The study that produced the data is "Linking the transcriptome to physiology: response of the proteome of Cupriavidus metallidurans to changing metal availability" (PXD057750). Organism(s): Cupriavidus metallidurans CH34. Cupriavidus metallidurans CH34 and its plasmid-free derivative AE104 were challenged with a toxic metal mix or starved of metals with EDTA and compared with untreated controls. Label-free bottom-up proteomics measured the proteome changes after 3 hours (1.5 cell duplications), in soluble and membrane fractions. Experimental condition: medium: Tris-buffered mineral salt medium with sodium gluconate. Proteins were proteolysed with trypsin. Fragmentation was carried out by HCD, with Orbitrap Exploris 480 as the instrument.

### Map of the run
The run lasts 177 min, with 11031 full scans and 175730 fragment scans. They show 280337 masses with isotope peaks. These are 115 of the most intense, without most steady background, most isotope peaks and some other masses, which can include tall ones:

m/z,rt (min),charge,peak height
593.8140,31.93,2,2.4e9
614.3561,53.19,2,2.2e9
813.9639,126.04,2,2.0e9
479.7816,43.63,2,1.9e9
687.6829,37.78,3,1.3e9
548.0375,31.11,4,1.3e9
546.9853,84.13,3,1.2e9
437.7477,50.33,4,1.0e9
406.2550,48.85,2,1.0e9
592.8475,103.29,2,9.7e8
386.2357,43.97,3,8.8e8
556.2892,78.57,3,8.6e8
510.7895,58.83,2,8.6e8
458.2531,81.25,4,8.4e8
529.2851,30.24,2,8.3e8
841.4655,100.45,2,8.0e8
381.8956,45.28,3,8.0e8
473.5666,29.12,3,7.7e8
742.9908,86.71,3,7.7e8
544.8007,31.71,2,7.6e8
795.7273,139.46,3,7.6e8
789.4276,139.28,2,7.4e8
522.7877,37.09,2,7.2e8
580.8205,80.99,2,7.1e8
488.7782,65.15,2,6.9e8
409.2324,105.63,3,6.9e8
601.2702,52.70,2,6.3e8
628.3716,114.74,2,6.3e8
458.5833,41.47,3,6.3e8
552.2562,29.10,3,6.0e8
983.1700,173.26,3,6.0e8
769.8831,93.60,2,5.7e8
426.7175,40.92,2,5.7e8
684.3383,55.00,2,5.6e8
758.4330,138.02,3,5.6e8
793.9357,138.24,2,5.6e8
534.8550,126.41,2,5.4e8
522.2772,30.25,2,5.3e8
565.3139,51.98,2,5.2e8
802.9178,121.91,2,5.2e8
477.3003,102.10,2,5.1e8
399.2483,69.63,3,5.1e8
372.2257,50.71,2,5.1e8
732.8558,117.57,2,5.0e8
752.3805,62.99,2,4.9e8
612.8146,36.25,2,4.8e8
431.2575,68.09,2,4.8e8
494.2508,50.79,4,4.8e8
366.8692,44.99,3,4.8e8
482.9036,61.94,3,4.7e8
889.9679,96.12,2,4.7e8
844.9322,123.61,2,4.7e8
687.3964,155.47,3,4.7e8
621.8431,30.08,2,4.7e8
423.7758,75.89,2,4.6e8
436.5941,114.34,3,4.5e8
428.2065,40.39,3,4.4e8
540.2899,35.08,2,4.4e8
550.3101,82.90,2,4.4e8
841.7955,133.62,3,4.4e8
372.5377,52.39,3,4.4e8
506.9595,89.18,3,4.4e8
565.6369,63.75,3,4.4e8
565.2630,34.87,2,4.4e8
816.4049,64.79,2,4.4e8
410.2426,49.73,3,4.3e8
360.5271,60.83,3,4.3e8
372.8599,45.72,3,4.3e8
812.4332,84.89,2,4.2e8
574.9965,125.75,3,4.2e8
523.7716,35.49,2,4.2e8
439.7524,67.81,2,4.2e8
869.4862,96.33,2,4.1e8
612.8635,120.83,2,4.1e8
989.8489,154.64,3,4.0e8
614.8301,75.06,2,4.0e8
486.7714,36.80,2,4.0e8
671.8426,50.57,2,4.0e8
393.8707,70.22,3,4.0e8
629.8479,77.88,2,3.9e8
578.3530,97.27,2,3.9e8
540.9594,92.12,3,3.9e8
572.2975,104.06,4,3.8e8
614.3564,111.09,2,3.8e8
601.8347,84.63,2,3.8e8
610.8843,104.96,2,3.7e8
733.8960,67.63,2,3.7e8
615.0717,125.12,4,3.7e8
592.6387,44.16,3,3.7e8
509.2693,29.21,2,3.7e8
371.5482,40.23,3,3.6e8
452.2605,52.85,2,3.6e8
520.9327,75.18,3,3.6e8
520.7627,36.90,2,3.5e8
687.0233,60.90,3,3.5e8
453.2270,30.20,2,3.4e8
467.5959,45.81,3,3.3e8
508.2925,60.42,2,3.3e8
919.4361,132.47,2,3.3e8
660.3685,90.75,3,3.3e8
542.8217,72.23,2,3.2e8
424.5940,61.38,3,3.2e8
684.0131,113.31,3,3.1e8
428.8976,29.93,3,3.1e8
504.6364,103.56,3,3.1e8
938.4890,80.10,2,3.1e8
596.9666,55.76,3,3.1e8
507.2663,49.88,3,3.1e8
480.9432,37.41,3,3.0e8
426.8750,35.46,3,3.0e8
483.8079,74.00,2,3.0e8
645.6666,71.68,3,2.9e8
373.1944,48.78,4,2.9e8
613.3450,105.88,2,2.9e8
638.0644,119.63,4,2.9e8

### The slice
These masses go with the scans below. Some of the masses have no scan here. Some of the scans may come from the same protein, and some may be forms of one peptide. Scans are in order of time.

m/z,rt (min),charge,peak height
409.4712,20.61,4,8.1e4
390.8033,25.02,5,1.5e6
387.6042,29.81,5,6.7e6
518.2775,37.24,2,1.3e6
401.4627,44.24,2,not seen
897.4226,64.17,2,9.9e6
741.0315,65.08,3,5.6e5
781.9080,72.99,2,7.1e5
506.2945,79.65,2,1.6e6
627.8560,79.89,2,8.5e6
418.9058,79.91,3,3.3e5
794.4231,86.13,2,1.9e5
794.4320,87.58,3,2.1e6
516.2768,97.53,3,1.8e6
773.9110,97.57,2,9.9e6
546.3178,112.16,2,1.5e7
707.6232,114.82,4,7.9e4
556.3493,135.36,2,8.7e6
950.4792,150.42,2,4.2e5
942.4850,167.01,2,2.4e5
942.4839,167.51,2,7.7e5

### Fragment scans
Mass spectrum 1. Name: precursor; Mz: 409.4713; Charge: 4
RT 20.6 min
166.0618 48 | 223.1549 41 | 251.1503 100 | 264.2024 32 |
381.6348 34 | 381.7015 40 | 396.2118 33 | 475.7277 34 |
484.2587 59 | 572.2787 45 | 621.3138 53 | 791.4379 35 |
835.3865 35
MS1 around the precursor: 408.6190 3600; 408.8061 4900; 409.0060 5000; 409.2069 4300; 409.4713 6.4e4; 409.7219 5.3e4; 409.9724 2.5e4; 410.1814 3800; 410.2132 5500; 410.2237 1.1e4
Assigned peaks:
484.2587: y4
621.3138: y5 +H
791.4379: y7 +AV
396.2118: y7++
572.2787: y11++
251.1503: b2 +LH
223.1549: a2
Proposed peptide: LHLQTGGHAVHAHTR [fairly high]

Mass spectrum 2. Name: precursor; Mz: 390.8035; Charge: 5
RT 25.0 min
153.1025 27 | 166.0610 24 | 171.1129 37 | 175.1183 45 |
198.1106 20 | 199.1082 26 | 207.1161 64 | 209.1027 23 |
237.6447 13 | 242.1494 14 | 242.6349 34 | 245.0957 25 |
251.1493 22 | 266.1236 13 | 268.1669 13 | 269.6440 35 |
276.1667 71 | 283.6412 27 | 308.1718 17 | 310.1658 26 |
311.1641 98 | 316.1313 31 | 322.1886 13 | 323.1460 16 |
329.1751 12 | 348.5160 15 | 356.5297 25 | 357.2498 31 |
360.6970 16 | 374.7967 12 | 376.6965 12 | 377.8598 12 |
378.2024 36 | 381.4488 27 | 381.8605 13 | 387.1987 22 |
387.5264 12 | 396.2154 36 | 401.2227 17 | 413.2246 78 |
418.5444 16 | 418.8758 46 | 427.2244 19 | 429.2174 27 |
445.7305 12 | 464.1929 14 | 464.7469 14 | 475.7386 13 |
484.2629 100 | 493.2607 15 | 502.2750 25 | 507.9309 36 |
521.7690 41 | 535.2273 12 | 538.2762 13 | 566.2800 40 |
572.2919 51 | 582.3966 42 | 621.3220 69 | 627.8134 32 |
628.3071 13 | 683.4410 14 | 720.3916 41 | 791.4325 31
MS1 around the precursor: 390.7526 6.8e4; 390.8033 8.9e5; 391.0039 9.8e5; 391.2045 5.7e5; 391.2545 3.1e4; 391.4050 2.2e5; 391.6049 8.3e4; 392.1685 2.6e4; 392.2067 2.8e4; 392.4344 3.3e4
Against scan 1, this peptide measures about 315.13 Da heavier. Recurring here: scan 1's y4, y5, y7, y7++ and y11++. Shifted by that mass: that scan's b2 to 566.2800 (b5 here).
Assigned peaks:
175.1183: y1 +R
276.1667: y2 +T
413.2246: y3 +H
207.1161: y3++
484.2629: y4 +A
242.6349: y4++
621.3220: y5 +H
311.1641: y5++
720.3916: y6 +V
360.6970: y6++
791.4325: y7 +A
396.2154: y7++
464.7469: y8++ +H
310.1658: y8+++
493.2607: y9++ +G
329.1751: y9+++
521.7690: y10++ +G
572.2919: y11++ +T
381.8605: y11+++
507.9309: y14+++ +HLQ
245.0957: b2 +PM[Oxidation]
316.1313: b3 +A
429.2174: b4 +L
566.2800: b5 +H
283.6412: b5++
387.1987: b11+++
198.1106: y3-H2O++
627.8134: y12-NH3++
502.2750: b5-CH4SO
445.7305: b8-H2O++
401.2227: a4
171.1129: int. AV
209.1027: int. HA
242.1494: int. LQ
251.1493: int. LH
266.1236: int. GHA
308.1718: int. HAV
322.1886: int. ALH
323.1460: int. GGHA
Proposed peptide: PM[Oxidation]ALHLQTGGHAVHAHTR [fairly high]

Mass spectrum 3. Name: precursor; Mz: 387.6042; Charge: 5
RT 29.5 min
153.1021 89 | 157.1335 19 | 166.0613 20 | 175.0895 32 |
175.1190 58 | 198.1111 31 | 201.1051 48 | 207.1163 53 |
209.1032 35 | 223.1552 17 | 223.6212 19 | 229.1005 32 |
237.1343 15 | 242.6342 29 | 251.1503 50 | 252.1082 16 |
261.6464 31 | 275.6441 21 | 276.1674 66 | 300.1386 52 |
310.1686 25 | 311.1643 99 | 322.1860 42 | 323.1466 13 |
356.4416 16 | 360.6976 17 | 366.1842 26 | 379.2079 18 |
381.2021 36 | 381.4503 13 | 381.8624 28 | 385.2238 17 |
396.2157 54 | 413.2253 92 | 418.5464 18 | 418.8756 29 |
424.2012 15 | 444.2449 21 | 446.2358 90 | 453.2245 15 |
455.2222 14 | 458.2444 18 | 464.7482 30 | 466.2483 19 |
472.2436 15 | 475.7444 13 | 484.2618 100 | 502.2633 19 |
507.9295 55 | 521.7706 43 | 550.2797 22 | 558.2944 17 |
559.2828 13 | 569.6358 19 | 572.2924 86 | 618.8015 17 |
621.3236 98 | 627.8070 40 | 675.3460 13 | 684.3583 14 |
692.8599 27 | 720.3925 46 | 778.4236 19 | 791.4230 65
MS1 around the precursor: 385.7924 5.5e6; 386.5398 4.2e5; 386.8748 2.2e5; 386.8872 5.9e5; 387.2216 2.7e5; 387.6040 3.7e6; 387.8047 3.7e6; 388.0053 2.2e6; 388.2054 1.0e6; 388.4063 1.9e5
Against scan 2, the neutral mass is about 16.00 Da lighter. The peaks in common include scan 2's y4++, y5, y5++, y6, y6++, y8++, y8+++ and y10++. Moved by the same mass, divided by the ion's charge: that scan's b2 to 229.1005, b3 to 300.1386, b4 to 413.2253, b5 to 550.2797, b5++ to 275.6441.
Assigned peaks:
175.1190: y1 +R
276.1674: y2 +T
207.1163: y3++ +H
484.2618: y4 +A
242.6342: y4++
621.3236: y5 +H
311.1643: y5++
720.3925: y6 +V
360.6976: y6++
464.7482: y8++ +HA
310.1686: y8+++
521.7706: y10++ +GG
692.8599: y13++ +LQT
229.1005: b2 +PM
300.1386: b3 +A
413.2253: b4 +L
550.2797: b5 +H
275.6441: b5++
791.4230: b7 +LQ
396.2157: b7++
572.2924: b11++
381.8624: b11+++
507.9295: b15+++
198.1111: y3-H2O++
466.2483: y4-H2O
627.8070: y12-NH3++
684.3583: y13-NH3++
201.1051: a2
385.2238: a4
209.1032: int. HA
223.1552: int. LH-CO
237.1343: int. VH
251.1503: int. LH
252.1082: int. GGH
322.1860: int. ALH
323.1466: int. GGHA
379.2079: int. HLQ
453.2245: int. MALH
Proposed peptide: PMALHLQTGGHAVHAHTR [high]

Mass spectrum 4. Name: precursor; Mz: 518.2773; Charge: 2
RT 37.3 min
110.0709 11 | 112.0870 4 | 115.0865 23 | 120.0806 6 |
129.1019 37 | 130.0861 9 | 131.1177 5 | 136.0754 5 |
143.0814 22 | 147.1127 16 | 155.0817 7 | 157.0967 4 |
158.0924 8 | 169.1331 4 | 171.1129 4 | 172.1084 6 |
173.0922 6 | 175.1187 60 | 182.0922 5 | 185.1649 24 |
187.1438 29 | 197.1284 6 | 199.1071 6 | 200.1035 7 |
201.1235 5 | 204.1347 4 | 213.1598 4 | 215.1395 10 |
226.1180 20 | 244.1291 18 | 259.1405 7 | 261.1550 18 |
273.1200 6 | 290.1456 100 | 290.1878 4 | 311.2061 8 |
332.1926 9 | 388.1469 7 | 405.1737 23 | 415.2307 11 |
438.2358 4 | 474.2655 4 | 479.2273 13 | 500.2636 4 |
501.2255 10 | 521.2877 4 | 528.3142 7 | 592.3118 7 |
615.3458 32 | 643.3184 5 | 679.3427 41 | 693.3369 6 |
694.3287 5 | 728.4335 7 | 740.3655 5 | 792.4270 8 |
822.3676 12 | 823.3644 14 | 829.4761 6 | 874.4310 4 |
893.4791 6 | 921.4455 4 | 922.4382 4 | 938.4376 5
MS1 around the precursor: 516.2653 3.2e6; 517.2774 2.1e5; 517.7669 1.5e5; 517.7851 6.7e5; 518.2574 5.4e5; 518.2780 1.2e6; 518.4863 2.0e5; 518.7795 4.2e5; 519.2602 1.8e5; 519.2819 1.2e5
Assigned peaks:
147.1127: y1 +K
204.1347: y2 +G
261.1550: y3 +G
332.1926: y4 +A
479.2273: y5 +M[Oxidation]
592.3118: y6 +I
679.3427: y7 +S
792.4270: y8 +L
893.4791: y9 +T
143.0814: b2 +AA
244.1291: b3 +T
129.1019: y1-H2O
130.0861: y1-NH3
415.2307: y5-CH4SO
528.3142: y6-CH4SO
615.3458: y7-CH4SO
728.4335: y8-CH4SO
829.4761: y9-CH4SO
438.2358: y9-H2O++
226.1180: b3-H2O
115.0865: a2
Proposed peptide: AATLSIM[Oxidation]AGGK [high]

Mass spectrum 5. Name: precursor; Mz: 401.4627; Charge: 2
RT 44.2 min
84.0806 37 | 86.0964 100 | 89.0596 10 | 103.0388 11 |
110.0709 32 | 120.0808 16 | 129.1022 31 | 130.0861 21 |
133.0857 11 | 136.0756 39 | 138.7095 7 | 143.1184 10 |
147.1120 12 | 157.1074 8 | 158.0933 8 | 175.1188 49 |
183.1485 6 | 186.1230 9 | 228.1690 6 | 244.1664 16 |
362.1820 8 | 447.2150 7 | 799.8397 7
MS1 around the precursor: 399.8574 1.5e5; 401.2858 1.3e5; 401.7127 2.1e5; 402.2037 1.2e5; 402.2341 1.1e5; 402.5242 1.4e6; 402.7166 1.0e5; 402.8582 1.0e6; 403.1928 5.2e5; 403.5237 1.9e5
Assigned peaks: nothing assigned
Proposed peptide: unidentified

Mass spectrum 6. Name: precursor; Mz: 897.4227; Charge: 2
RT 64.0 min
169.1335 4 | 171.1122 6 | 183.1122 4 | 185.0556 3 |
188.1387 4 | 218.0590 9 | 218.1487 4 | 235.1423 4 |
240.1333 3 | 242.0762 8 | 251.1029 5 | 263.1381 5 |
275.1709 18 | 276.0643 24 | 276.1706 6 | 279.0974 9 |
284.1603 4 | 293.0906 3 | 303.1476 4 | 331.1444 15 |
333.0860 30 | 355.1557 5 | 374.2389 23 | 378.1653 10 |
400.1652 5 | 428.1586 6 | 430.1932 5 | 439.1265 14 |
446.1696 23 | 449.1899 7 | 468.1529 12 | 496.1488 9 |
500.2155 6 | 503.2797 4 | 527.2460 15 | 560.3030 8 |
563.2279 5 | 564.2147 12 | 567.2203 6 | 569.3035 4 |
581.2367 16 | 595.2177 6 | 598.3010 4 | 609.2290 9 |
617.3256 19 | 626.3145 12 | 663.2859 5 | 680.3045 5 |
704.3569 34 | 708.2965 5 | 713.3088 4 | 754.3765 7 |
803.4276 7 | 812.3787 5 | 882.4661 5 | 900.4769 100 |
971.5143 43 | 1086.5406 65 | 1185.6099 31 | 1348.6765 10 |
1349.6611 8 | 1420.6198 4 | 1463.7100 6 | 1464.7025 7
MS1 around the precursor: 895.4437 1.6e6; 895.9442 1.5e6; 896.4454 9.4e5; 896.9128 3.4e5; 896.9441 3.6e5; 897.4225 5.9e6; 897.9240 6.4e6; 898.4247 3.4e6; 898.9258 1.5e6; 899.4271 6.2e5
Assigned peaks:
218.1487: y2 +AK
275.1709: y3 +G
374.2389: y4 +V
503.2797: y5 +E
560.3030: y6 +G
617.3256: y7 +G
704.3569: y8 +S
803.4276: y9 +V
900.4769: y10 +P
971.5143: y11 +A
1086.5406: y12 +D
1185.6099: y13 +V
1348.6765: y14 +Y
1463.7100: y15 +D
812.3787: y16++ +C[Carbamidomethyl]
171.1122: b2 +LG
331.1444: b3 +C[Carbamidomethyl]
446.1696: b4 +D
609.2290: b5 +Y
708.2965: b6 +V
1420.6198: b14
882.4661: y10-H2O
428.1586: b4-H2O
303.1476: a3
581.2367: a5
680.3045: a6
218.0590: int. GC[Carbamidomethyl]
235.1423: int. YV-CO
251.1029: int. DY-CO
263.1381: int. YV
276.0643: int. C[Carbamidomethyl]D
279.0974: int. DY
284.1603: int. PVS
333.0860: int. GC[Carbamidomethyl]D
378.1653: int. DYV
439.1265: int. C[Carbamidomethyl]DY
496.1488: int. GC[Carbamidomethyl]DY
527.2460: int. PVSGGE
1464.7025: y15 13C
Proposed peptide: LGC[Carbamidomethyl]DYVDAPVSGGEVGAK [high]

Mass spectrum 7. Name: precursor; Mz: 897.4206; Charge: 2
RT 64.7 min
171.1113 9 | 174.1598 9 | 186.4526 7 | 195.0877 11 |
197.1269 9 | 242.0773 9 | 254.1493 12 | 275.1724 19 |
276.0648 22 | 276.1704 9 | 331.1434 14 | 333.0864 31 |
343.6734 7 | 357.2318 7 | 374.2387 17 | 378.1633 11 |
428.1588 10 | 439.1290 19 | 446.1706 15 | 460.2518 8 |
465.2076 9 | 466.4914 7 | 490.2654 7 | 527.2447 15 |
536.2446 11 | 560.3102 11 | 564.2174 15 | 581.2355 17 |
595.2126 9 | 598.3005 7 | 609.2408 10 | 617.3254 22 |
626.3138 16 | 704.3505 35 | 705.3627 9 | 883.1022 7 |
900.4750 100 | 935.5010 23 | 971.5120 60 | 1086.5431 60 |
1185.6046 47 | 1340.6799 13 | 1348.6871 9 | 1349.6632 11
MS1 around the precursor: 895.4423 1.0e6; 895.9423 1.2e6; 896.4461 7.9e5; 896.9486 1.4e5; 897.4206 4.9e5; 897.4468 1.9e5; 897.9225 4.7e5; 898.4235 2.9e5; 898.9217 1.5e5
Same precursor as scan 6. Recurring here: that scan's y6, y7, y8, y10, y11, y12, y13 and y14.
Assigned peaks:
275.1724: y3 +GAK
374.2387: y4 +V
560.3102: y6 +GE
617.3254: y7 +G
704.3505: y8 +S
900.4750: y10 +PV
971.5120: y11 +A
1086.5431: y12 +D
1185.6046: y13 +V
1348.6871: y14 +Y
171.1113: b2 +LG
331.1434: b3 +C[Carbamidomethyl]
446.1706: b4 +D
609.2408: b5 +Y
428.1588: b4-H2O
581.2355: a5
197.1269: int. PV
276.0648: int. C[Carbamidomethyl]D
333.0864: int. GC[Carbamidomethyl]D
378.1633: int. DYV
439.1290: int. C[Carbamidomethyl]DY
527.2447: int. PVSGGE
Proposed peptide: LGC[Carbamidomethyl]DYVDAPVSGGEVGAK [high]

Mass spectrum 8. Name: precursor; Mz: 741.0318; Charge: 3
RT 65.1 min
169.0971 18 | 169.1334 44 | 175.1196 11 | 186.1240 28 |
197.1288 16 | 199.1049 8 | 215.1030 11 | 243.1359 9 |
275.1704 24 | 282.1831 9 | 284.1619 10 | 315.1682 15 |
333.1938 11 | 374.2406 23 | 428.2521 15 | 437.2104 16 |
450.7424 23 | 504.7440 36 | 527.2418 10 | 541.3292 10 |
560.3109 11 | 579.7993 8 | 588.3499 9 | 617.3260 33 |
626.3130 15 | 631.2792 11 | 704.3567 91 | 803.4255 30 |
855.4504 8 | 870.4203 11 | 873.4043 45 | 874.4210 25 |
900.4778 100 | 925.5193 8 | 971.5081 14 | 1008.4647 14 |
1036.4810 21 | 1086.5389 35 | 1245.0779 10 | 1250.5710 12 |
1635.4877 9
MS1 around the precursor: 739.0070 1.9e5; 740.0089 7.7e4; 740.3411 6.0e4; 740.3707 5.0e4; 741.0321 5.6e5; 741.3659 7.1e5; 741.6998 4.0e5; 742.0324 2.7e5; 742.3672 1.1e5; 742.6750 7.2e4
Compared with scan 6, the neutral mass is about 427.24 Da heavier. Shared peaks include that scan's y4, y6, y7, y8, y9, y10, y11 and y12. Shifted by that mass: that scan's b4 to 873.4043 (b7 here), b5 to 1036.4810 (b8 here).
Assigned peaks:
275.1704: y3 +GAK
374.2406: y4 +V
560.3109: y6 +GE
617.3260: y7 +G
704.3567: y8 +S
803.4255: y9 +V
900.4778: y10 +P
450.7424: y10++
971.5081: y11 +A
1086.5389: y12 +D
243.1359: b2 +IE
428.2521: b3 +K[Carbamidomethyl]
541.3292: b4 +L
873.4043: b7 +GC[Carbamidomethyl]D
437.2104: b7++
1036.4810: b8 +Y
1250.5710: b10 +VD
169.0971: int. AP
169.1334: int. PV-CO
197.1288: int. PV
215.1030: int. VD
284.1619: int. PVS
315.1682: int. EK[Carbamidomethyl]
527.2418: int. PVSGGE
Proposed peptide: IEK[Carbamidomethyl]LGC[Carbamidomethyl]DYVDAPVSGGEVGAK [medium]

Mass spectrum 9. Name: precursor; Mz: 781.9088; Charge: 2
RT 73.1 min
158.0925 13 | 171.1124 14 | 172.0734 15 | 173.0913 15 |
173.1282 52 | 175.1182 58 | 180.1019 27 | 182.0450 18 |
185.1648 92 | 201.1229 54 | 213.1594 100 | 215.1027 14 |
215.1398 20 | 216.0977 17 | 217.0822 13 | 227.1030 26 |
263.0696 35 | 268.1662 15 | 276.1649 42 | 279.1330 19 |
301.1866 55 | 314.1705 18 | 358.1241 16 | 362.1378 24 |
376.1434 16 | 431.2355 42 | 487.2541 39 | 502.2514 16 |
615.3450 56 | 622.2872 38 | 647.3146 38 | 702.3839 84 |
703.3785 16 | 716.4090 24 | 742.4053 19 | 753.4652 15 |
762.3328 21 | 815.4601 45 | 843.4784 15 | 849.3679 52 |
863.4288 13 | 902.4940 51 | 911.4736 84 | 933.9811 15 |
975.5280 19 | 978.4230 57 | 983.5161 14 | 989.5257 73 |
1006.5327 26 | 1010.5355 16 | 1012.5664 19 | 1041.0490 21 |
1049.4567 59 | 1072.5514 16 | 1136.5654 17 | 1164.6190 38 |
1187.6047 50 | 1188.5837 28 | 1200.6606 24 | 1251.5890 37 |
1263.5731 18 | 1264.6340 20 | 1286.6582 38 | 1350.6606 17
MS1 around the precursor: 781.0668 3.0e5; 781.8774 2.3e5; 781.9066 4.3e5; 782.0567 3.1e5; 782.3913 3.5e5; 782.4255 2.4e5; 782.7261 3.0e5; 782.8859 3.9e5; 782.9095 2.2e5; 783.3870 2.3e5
Assigned peaks:
175.1182: y1 +R
276.1649: y2 +T
615.3450: y5 +PIE
702.3839: y6 +S
815.4601: y7 +I
902.4940: y8 +S
989.5257: y9 +S
1136.5654: y10 +M[Oxidation]
1251.5890: y11 +D
1350.6606: y12 +V
213.1594: b2 +IV
158.0925: y1-NH3
1286.6582: y12-CH4SO
185.1648: a2
314.1705: int. VVD
362.1378: int. VDM[Oxidation]
Proposed peptide: IVVDM[Oxidation]SSISPIETR [high]
Likely also present: VLQHFTGQVATLAESDTDAQGR/3 at m/z 782.06, with y4 431.2355, y6 647.3146, y7 762.3328, y8 849.3679, b8 911.4736, b9 1010.5355, y12 1263.5731

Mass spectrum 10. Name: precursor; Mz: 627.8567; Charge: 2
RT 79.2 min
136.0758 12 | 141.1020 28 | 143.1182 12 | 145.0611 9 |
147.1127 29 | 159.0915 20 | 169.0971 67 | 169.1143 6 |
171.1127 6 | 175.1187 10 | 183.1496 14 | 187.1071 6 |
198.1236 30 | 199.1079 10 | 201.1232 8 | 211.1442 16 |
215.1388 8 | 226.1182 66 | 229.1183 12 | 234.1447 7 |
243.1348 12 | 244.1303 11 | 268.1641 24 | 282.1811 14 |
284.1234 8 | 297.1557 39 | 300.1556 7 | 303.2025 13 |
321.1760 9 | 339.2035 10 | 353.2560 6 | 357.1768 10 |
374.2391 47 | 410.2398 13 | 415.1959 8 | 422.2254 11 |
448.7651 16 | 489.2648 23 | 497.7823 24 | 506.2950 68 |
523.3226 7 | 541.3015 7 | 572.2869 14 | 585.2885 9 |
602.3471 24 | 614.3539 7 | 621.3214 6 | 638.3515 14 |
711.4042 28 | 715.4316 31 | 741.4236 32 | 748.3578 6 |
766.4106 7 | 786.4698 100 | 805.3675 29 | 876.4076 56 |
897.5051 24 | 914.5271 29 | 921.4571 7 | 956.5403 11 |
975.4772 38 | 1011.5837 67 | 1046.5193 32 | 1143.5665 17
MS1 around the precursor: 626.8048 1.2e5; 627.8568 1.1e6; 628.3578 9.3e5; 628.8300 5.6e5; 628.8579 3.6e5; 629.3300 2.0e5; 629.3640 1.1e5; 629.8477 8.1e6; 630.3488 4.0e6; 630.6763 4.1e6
Assigned peaks:
147.1127: y1 +K
303.2025: y3 +GV
374.2391: y4 +A
489.2648: y5 +D
602.3471: y6 +L
715.4316: y7 +L
786.4698: y8 +A
914.5271: y9 +Q
1011.5837: y10 +P
506.2950: y10++
145.0611: b2 +SG
244.1303: b3 +V
897.5051: y9-NH3
448.7651: y9-H2O++
497.7823: y10-NH3++
226.1182: b3-H2O
201.1232: int. LD-CO
229.1183: int. LD
297.1557: int. PQA
300.1556: int. LDA
357.1768: int. LDAG
410.2398: int. PQAL
523.3226: int. PQALL
638.3515: int. PQALLD
Proposed peptide: SGVPQALLDAGVK [high]

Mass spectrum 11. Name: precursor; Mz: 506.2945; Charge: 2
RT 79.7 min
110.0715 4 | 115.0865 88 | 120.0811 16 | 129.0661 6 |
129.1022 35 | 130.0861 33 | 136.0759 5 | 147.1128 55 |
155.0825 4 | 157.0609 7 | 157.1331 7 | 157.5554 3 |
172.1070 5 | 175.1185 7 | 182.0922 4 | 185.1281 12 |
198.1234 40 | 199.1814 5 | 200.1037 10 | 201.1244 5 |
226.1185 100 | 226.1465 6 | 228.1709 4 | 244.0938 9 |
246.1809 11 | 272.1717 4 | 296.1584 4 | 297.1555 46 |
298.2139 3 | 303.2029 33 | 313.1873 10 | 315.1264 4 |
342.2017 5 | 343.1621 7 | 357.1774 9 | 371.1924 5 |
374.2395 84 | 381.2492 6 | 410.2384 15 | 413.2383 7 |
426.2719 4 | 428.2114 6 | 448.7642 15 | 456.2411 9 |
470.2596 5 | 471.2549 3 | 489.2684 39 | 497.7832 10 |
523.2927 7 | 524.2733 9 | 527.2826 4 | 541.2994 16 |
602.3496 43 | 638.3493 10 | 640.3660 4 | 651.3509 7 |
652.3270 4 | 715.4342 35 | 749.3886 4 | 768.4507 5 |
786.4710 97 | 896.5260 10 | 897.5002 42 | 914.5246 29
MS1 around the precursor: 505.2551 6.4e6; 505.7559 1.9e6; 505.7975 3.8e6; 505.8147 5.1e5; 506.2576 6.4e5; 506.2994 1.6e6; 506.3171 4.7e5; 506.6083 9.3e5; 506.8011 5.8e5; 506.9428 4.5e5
Against scan 10, the neutral mass is about 243.12 Da lighter. Shared peaks include that scan's y1, y3, y4, y5, y6, y7, y8 and y9.
Assigned peaks:
147.1128: y1 +K
246.1809: y2 +V
303.2029: y3 +G
374.2395: y4 +A
489.2684: y5 +D
602.3496: y6 +L
715.4342: y7 +L
786.4710: y8 +A
914.5246: y9 +Q
226.1185: b2 +PQ
297.1555: b3 +A
410.2384: b4 +L
638.3493: b6 +LD
129.1022: y1-H2O
130.0861: y1-NH3
228.1709: y2-H2O
471.2549: y5-H2O
896.5260: y9-H2O
897.5002: y9-NH3
448.7642: y9-H2O++
749.3886: b8-NH3
198.1234: a2
497.7832: p-NH3++
129.0661: int. AG
157.1331: int. AL-CO
172.1070: int. QA-CO
185.1281: int. AL
200.1037: int. QA
244.0938: int. DAG
298.2139: int. ALL
313.1873: int. QAL
342.2017: int. LLD
343.1621: int. DAGV
357.1774: int. LDAG
413.2383: int. ALLD
426.2719: int. QALL
Proposed peptide: PQALLDAGVK [high]

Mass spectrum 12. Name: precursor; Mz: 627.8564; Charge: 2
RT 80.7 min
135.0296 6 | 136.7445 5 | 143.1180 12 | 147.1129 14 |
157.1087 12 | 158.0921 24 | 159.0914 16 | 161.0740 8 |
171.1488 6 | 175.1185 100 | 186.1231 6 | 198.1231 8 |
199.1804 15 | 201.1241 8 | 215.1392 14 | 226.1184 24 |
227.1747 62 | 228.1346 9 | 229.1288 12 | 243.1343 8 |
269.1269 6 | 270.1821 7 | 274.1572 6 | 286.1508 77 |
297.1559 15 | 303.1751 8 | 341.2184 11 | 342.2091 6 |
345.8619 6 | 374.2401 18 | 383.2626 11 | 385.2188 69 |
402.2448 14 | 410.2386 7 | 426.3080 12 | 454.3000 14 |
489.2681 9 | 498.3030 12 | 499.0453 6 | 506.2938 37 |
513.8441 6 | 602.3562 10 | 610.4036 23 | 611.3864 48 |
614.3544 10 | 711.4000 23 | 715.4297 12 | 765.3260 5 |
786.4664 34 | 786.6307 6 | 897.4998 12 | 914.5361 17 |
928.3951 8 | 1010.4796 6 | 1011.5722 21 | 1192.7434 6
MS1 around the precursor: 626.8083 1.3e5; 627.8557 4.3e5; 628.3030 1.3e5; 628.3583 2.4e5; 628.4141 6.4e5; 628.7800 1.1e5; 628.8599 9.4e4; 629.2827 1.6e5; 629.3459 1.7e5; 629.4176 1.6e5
Same precursor as scan 10, but 2 min later. The peaks in common include that scan's y4, y5, y6, y7, y8, y9, y10 and y10++.
Assigned peaks:
147.1129: y1 +K
374.2401: y4 +AGV
489.2681: y5 +D
602.3562: y6 +L
715.4297: y7 +L
786.4664: y8 +A
914.5361: y9 +Q
1011.5722: y10 +P
506.2938: y10++
385.2188: y8-NH3++
897.4998: y9-NH3
226.1184: b3-H2O
228.1346: int. AGV
297.1559: int. PQA
410.2386: int. PQAL
Proposed peptide: SGVPQALLDAGVK [high]

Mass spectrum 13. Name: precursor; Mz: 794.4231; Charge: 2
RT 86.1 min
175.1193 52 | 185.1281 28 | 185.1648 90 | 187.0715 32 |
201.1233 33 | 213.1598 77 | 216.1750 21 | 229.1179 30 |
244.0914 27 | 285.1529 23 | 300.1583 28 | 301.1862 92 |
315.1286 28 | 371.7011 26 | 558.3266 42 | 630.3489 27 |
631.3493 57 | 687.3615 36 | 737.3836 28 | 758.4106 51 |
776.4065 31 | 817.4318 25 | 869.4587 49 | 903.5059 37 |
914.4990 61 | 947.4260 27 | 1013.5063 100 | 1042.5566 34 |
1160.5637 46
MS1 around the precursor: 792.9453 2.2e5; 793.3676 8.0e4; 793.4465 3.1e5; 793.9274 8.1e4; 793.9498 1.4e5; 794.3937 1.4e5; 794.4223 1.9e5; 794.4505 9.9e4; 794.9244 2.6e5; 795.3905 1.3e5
Assigned peaks:
301.1862: y3 +PGK
558.3266: y6 +GLS
687.3615: y7 +E
758.4106: y8 +A
914.4990: y10 +GV
1042.5566: y11 +Q
213.1598: b2 +VL
1013.5063: b10-NH3
185.1648: a2
187.0715: int. GE
201.1233: int. LS
300.1583: int. VAE
315.1286: int. GEQ
Proposed peptide: VLFGEQGVAEGLSPGK [fairly high]

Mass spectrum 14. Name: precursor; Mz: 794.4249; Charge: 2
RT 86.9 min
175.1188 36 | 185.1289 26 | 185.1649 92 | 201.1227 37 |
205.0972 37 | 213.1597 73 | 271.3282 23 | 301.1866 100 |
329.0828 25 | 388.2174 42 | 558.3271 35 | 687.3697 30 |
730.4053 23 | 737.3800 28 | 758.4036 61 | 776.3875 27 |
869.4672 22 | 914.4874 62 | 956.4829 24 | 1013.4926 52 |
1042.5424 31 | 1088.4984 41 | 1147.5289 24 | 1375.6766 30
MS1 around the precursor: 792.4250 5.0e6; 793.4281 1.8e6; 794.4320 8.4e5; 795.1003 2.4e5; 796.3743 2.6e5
Same precursor as scan 13. Shared peaks include that scan's b2, y3, y6, y7, y8, y10 and y11.
Assigned peaks:
301.1866: y3 +PGK
388.2174: y4 +S
558.3271: y6 +GL
687.3697: y7 +E
758.4036: y8 +A
914.4874: y10 +GV
1042.5424: y11 +Q
1375.6766: y14 +FGE
213.1597: b2 +VL
1013.4926: b10-NH3
185.1649: a2
201.1227: int. LS
205.0972: int. FG
Proposed peptide: VLFGEQGVAEGLSPGK [high]

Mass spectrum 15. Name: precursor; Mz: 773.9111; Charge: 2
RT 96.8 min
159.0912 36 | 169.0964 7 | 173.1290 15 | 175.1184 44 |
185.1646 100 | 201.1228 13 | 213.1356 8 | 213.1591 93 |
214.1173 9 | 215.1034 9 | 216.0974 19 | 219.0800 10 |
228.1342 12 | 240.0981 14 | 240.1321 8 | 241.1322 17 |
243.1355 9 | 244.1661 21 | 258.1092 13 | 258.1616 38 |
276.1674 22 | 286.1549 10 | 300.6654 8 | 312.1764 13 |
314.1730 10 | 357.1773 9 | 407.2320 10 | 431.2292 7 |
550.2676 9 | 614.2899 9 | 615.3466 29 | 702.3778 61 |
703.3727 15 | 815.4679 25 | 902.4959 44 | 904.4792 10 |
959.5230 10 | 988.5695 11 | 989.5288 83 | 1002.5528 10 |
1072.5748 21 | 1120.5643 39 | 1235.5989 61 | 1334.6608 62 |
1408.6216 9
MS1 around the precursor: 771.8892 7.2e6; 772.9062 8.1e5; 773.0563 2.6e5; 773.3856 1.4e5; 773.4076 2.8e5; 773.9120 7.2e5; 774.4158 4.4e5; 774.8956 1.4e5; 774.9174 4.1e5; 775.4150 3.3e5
Against scan 9, the neutral mass is about 16.00 Da lighter. Shared peaks include scan 9's b2, y1, y2, y5, y6, y7, y8 and y9. Shifted by that mass: scan 9's y10 to 1120.5643, y11 to 1235.5989, y12 to 1334.6608.
Assigned peaks:
175.1184: y1 +R
276.1674: y2 +T
615.3466: y5 +PIE
702.3778: y6 +S
815.4679: y7 +I
902.4959: y8 +S
989.5288: y9 +S
1120.5643: y10 +M
1235.5989: y11 +D
1334.6608: y12 +V
213.1591: b2 +IV
185.1646: a2
173.1290: int. SI-CO
201.1228: int. SI
215.1034: int. VD
219.0800: int. MS
243.1355: int. IE
314.1730: int. VVD
Proposed peptide: IVVDMSSISPIETR [high]

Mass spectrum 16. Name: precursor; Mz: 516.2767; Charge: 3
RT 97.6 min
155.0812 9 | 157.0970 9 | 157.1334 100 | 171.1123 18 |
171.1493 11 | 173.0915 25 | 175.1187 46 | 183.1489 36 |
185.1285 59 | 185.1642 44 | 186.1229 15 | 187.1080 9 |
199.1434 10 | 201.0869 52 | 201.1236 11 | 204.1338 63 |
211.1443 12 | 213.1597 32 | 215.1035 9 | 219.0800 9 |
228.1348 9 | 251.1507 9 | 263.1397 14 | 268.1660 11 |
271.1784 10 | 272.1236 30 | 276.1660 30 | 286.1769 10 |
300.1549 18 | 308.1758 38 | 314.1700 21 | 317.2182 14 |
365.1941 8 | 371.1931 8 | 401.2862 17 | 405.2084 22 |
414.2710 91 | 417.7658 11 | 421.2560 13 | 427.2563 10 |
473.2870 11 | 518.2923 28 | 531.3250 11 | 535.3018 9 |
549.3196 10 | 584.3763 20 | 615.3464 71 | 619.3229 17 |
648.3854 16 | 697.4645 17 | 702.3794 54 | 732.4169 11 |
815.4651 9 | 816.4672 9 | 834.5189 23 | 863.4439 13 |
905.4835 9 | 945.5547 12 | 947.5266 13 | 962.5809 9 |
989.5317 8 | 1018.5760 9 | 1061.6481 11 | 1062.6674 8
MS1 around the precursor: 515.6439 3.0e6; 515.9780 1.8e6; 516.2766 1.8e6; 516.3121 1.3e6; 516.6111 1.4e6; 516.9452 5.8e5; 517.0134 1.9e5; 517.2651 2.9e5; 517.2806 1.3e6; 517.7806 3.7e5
Same neutral mass as scan 15, at another charge. The peaks in common include scan 15's b2, y1, y2, y5, y6, y7 and y9.
Assigned peaks:
175.1187: y1 +R
276.1660: y2 +T
405.2084: y3 +E
518.2923: y4 +I
615.3464: y5 +P
308.1758: y5++
702.3794: y6 +S
815.4651: y7 +I
989.5317: y9 +SS
213.1597: b2 +IV
427.2563: b4 +VD
185.1642: a2
816.4672: y7 13C
Proposed peptide: IVVDMSSISPIETR [high]
Likely also present: LAEAVVQHLGIPLGK/3 at m/z 515.64, with b2 185.1285, y2 204.1338, b3 314.1700, y3 317.2182, y4 414.2710, y6 584.3763, y7 697.4645, y8 834.5189, y9 962.5809, y10 1061.6481

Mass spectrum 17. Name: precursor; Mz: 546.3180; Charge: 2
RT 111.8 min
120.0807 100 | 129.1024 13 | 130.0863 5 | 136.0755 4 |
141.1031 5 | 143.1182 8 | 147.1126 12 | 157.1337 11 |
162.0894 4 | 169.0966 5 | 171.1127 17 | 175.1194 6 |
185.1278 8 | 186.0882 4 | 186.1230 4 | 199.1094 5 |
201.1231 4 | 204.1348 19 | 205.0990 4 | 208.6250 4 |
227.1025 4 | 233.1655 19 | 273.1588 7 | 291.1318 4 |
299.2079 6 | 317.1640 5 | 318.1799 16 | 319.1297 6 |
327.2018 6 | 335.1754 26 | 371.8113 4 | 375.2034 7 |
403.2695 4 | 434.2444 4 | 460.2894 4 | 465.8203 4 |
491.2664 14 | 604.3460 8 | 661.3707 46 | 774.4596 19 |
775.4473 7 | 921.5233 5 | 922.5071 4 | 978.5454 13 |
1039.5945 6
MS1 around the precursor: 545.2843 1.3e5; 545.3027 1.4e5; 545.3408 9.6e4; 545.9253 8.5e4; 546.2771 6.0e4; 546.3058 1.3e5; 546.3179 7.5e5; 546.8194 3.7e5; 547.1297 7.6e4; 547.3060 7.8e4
Assigned peaks:
147.1126: y1 +K
204.1348: y2 +G
335.1754: y3 +M
434.2444: y4 +V
491.2664: y5 +G
604.3460: y6 +L
661.3707: y7 +G
774.4596: y8 +I
921.5233: y9 +F
978.5454: y10 +G
171.1127: b2 +IG
318.1799: b3 +F
129.1024: y1-H2O
130.0863: y1-NH3
186.1230: y2-H2O
317.1640: y3-H2O
143.1182: a2
205.0990: int. GF
327.2018: int. GLGV
375.2034: int. GFIG
120.0807: immonium F
Proposed peptide: IGFIGLGVMGK [high]

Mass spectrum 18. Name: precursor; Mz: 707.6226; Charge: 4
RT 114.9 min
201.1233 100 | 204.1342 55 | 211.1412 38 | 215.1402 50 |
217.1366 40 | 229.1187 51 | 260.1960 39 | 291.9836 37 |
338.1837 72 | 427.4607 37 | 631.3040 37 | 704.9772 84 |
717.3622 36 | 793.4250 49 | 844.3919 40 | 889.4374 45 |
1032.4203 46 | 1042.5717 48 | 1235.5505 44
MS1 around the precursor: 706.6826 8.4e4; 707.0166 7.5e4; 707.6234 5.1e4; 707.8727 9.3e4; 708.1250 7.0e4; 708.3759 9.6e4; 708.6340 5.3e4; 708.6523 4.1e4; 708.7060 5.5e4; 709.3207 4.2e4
Assigned peaks: nothing assigned
Proposed peptide: not identified

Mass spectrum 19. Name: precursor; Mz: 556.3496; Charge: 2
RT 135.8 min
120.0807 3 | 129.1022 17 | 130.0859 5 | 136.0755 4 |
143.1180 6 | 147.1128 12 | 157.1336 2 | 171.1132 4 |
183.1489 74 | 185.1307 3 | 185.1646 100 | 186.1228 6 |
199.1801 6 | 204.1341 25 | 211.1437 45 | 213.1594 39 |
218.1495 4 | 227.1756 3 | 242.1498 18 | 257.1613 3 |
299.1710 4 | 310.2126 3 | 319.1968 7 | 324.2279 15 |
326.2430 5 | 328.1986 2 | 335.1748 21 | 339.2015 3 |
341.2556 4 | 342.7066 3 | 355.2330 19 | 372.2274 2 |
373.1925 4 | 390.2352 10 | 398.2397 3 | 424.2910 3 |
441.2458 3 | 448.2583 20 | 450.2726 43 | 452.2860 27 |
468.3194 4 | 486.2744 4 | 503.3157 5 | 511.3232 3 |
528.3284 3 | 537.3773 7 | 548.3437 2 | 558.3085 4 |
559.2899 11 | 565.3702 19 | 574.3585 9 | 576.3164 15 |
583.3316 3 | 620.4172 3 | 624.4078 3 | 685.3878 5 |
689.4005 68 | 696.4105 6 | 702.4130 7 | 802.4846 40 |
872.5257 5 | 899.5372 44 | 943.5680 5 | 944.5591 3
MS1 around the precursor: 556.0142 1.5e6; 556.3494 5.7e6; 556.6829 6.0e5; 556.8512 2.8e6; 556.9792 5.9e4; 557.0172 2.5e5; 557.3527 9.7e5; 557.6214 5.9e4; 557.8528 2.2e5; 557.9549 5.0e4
Assigned peaks:
147.1128: y1 +K
204.1341: y2 +G
335.1748: y3 +M
448.2583: y4 +L
576.3164: y5 +Q
689.4005: y6 +L
802.4846: y7 +L
899.5372: y8 +P
450.2726: y8++
213.1594: b2 +VL
310.2126: b3 +P
129.1022: y1-H2O
130.0859: y1-NH3
186.1228: y2-H2O
559.2899: y5-NH3
185.1646: a2
183.1489: int. LP-CO
199.1801: int. LL-CO
211.1437: int. LP
227.1756: int. LL
242.1498: int. LQ
324.2279: int. LPL
355.2330: int. LLQ
373.1925: int. QLM
452.2860: int. PLLQ
468.3194: int. LLQL
486.2744: int. LQLM
565.3702: int. PLLQL
696.4105: int. PLLQLM
Proposed peptide: VLPLLQLMGK [high]

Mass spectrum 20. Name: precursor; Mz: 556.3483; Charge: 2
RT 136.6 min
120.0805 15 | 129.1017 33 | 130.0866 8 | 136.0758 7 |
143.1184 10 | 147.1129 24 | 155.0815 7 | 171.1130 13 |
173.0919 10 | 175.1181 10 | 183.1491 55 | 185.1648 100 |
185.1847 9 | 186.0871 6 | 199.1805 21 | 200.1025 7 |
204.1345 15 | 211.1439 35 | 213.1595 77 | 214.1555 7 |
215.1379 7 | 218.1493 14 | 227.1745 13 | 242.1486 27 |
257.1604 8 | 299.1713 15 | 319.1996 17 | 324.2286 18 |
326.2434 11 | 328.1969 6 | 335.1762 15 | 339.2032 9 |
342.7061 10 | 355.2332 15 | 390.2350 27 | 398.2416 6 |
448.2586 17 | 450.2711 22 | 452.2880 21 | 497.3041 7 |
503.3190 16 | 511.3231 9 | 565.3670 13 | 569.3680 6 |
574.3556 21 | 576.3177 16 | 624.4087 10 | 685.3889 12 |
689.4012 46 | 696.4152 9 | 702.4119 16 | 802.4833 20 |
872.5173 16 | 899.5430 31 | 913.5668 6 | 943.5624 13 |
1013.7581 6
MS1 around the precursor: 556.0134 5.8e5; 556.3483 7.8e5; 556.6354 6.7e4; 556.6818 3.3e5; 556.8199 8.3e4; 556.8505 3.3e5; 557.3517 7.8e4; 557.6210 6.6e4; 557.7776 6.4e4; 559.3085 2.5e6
Same precursor as scan 19. Recurring here: that scan's y2, y3, y4, y5, y6, y7, y8 and y8++.
Assigned peaks:
147.1129: y1 +K
204.1345: y2 +G
335.1762: y3 +M
448.2586: y4 +L
576.3177: y5 +Q
689.4012: y6 +L
802.4833: y7 +L
899.5430: y8 +P
450.2711: y8++
213.1595: b2 +VL
129.1017: y1-H2O
130.0866: y1-NH3
185.1648: a2
324.2286: int. LPL
355.2332: int. LLQ
452.2880: int. PLLQ
565.3670: int. PLLQL
696.4152: int. PLLQLM
Proposed peptide: VLPLLQLMGK [high]

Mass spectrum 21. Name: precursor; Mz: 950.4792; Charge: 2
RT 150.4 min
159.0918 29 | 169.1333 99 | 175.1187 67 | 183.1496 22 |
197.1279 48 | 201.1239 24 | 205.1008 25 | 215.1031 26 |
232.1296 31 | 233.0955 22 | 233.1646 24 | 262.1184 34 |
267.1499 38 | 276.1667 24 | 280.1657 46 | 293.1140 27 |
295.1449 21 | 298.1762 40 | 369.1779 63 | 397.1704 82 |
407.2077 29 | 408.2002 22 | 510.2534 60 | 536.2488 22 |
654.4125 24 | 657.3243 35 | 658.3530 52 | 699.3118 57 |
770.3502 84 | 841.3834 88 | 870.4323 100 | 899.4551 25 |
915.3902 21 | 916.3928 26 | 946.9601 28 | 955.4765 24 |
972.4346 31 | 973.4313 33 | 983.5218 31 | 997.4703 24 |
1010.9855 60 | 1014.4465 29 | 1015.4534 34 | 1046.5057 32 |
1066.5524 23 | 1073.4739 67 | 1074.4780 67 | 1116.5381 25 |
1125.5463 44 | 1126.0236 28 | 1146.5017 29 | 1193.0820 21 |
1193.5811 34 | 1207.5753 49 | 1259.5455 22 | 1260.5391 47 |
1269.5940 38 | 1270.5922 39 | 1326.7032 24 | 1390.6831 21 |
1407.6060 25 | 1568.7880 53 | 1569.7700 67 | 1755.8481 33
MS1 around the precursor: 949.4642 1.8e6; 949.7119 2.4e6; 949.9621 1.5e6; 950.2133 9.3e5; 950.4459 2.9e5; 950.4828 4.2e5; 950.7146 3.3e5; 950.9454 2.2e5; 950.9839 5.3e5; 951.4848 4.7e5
Assigned peaks:
175.1187: y1 +R
658.3530: y6
870.4323: y8 +PD
983.5218: y9 +L
1390.6831: y12 +FLM[Oxidation]
397.1704: b4
510.2534: b5 +I
657.3243: b6 +F
1066.5524: y10-CH4SO
1326.7032: y12-CH4SO
369.1779: a4
Proposed peptide: [Gln->pyro-Glu]-QADVIFLM[Oxidation]LPDTPDVAR [fairly high]
Likely also present: FFTFLSRPEIQSDWHQATGYLPVTMAAYEMTR/4 at m/z 949.21, with y2 276.1667, b2 295.1449, y3 407.2077, y4 536.2488, y5 699.3118, y6 770.3502, y7 841.3834, y9 1073.4739, y11 1269.5940

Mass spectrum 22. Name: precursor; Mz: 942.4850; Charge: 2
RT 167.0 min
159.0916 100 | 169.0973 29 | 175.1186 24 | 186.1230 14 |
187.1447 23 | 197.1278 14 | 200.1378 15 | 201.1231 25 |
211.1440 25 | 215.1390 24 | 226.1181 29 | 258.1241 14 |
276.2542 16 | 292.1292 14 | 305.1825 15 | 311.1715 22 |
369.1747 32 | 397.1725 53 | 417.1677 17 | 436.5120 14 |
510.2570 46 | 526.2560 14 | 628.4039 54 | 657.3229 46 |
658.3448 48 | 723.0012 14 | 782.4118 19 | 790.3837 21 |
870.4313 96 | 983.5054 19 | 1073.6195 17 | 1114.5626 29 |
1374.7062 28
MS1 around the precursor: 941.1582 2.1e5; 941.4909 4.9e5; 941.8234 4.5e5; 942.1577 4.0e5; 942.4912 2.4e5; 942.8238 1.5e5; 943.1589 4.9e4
Compared with scan 21, the neutral mass is about 15.99 Da lighter. The peaks in common include scan 21's b4, b5, b6, y1, y6, y8 and y9. Shifted by that mass: scan 21's y12 to 1374.7062.
Assigned peaks:
175.1186: y1 +R
658.3448: y6
870.4313: y8 +PD
983.5054: y9 +L
1114.5626: y10 +M
1374.7062: y12 +FL
397.1725: b4
510.2570: b5 +I
657.3229: b6 +F
369.1747: a4
211.1440: int. LP
Proposed peptide: [Gln->pyro-Glu]-QADVIFLMLPDTPDVAR [high]

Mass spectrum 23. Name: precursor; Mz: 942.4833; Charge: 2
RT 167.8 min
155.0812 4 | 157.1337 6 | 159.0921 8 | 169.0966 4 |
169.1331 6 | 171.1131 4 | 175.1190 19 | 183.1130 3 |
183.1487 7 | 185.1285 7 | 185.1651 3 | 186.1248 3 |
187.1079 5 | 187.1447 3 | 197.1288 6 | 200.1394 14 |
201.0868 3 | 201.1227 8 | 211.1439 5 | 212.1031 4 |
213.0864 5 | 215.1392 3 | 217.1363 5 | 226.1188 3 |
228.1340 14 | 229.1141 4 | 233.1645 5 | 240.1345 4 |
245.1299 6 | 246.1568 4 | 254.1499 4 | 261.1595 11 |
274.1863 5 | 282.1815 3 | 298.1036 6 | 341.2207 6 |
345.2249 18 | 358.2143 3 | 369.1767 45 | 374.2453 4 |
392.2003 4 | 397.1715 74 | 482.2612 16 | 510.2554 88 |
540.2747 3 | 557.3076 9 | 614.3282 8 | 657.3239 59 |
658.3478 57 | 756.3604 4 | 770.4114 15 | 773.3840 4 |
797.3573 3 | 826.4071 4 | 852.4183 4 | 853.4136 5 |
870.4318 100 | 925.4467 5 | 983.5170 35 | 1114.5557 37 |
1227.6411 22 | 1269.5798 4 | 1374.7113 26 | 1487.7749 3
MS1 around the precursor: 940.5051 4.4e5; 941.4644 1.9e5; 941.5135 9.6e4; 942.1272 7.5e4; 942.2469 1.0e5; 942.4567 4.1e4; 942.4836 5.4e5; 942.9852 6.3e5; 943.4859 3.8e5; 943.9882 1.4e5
The same precursor as scan 22. Recurring here: that scan's b5, b6, y1, y6, y8, y9, y10 and y12.
Assigned peaks:
175.1190: y1 +R
246.1568: y2 +A
345.2249: y3 +V
557.3076: y5 +PD
658.3478: y6 +T
773.3840: y7 +D
870.4318: y8 +P
983.5170: y9 +L
1114.5557: y10 +M
1227.6411: y11 +L
614.3282: y11++
1374.7113: y12 +F
298.1036: b3 +[Gln->pyro-Glu]-QAD
397.1715: b4 +V
510.2554: b5 +I
657.3239: b6 +F
770.4114: b7 +L
540.2747: y5-NH3
756.3604: y7-NH3
852.4183: y8-H2O
853.4136: y8-NH3
155.0812: a2
369.1767: a4
482.2612: a5
171.1131: int. VA
183.1487: int. LP-CO
211.1439: int. LP
213.0864: int. PD
217.1363: int. LM-CO
233.1645: int. IF-CO
245.1299: int. LM
261.1595: int. IF
358.2143: int. LML
374.2453: int. IFL
392.2003: int. FLM
Proposed peptide: [Gln->pyro-Glu]-QADVIFLMLPDTPDVAR [high]

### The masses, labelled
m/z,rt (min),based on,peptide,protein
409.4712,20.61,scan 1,LHLQTGGHAVHAHTR,garR
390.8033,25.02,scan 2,PM[Oxidation]ALHLQTGGHAVHAHTR,garR
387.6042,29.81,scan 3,PMALHLQTGGHAVHAHTR,garR
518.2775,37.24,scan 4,AATLSIM[Oxidation]AGGK,garR
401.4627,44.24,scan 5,unassigned,-
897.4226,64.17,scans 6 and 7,LGC[Carbamidomethyl]DYVDAPVSGGEVGAK,garR
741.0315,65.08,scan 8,IEK[Carbamidomethyl]LGC[Carbamidomethyl]DYVDAPVSGGEVGAK (uncertain),"garR, if the peptide is right"
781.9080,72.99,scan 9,IVVDM[Oxidation]SSISPIETR,garR
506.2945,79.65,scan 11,PQALLDAGVK,garR
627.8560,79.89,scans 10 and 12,SGVPQALLDAGVK,garR
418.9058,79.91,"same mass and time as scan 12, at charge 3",SGVPQALLDAGVK,garR
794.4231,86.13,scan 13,VLFGEQGVAEGLSPGK,garR
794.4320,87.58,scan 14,VLFGEQGVAEGLSPGK,garR
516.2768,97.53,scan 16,IVVDMSSISPIETR,garR
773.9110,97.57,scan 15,IVVDMSSISPIETR,garR
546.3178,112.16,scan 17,IGFIGLGVMGK,garR
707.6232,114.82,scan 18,unassigned,-
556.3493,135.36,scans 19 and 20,VLPLLQLMGK,garR
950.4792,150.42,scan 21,[Gln->pyro-Glu]-QADVIFLM[Oxidation]LPDTPDVAR,garR
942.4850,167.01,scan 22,[Gln->pyro-Glu]-QADVIFLMLPDTPDVAR,garR
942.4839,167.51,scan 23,[Gln->pyro-Glu]-QADVIFLMLPDTPDVAR,garR

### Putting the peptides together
- Scans 1, 2, 3, 4, 6, 7, 9, 10, 11, 12, 13, 14, 15, 16, 17, 19, 20, 21, 22 and 23: 11 peptides of Tartronate semialdehyde reductase (garR, Q1LMW1). These scans cover residues 4-45, 56-102, 111-139 and 146-155 of its 303 residues. Scan 8 may belong here too.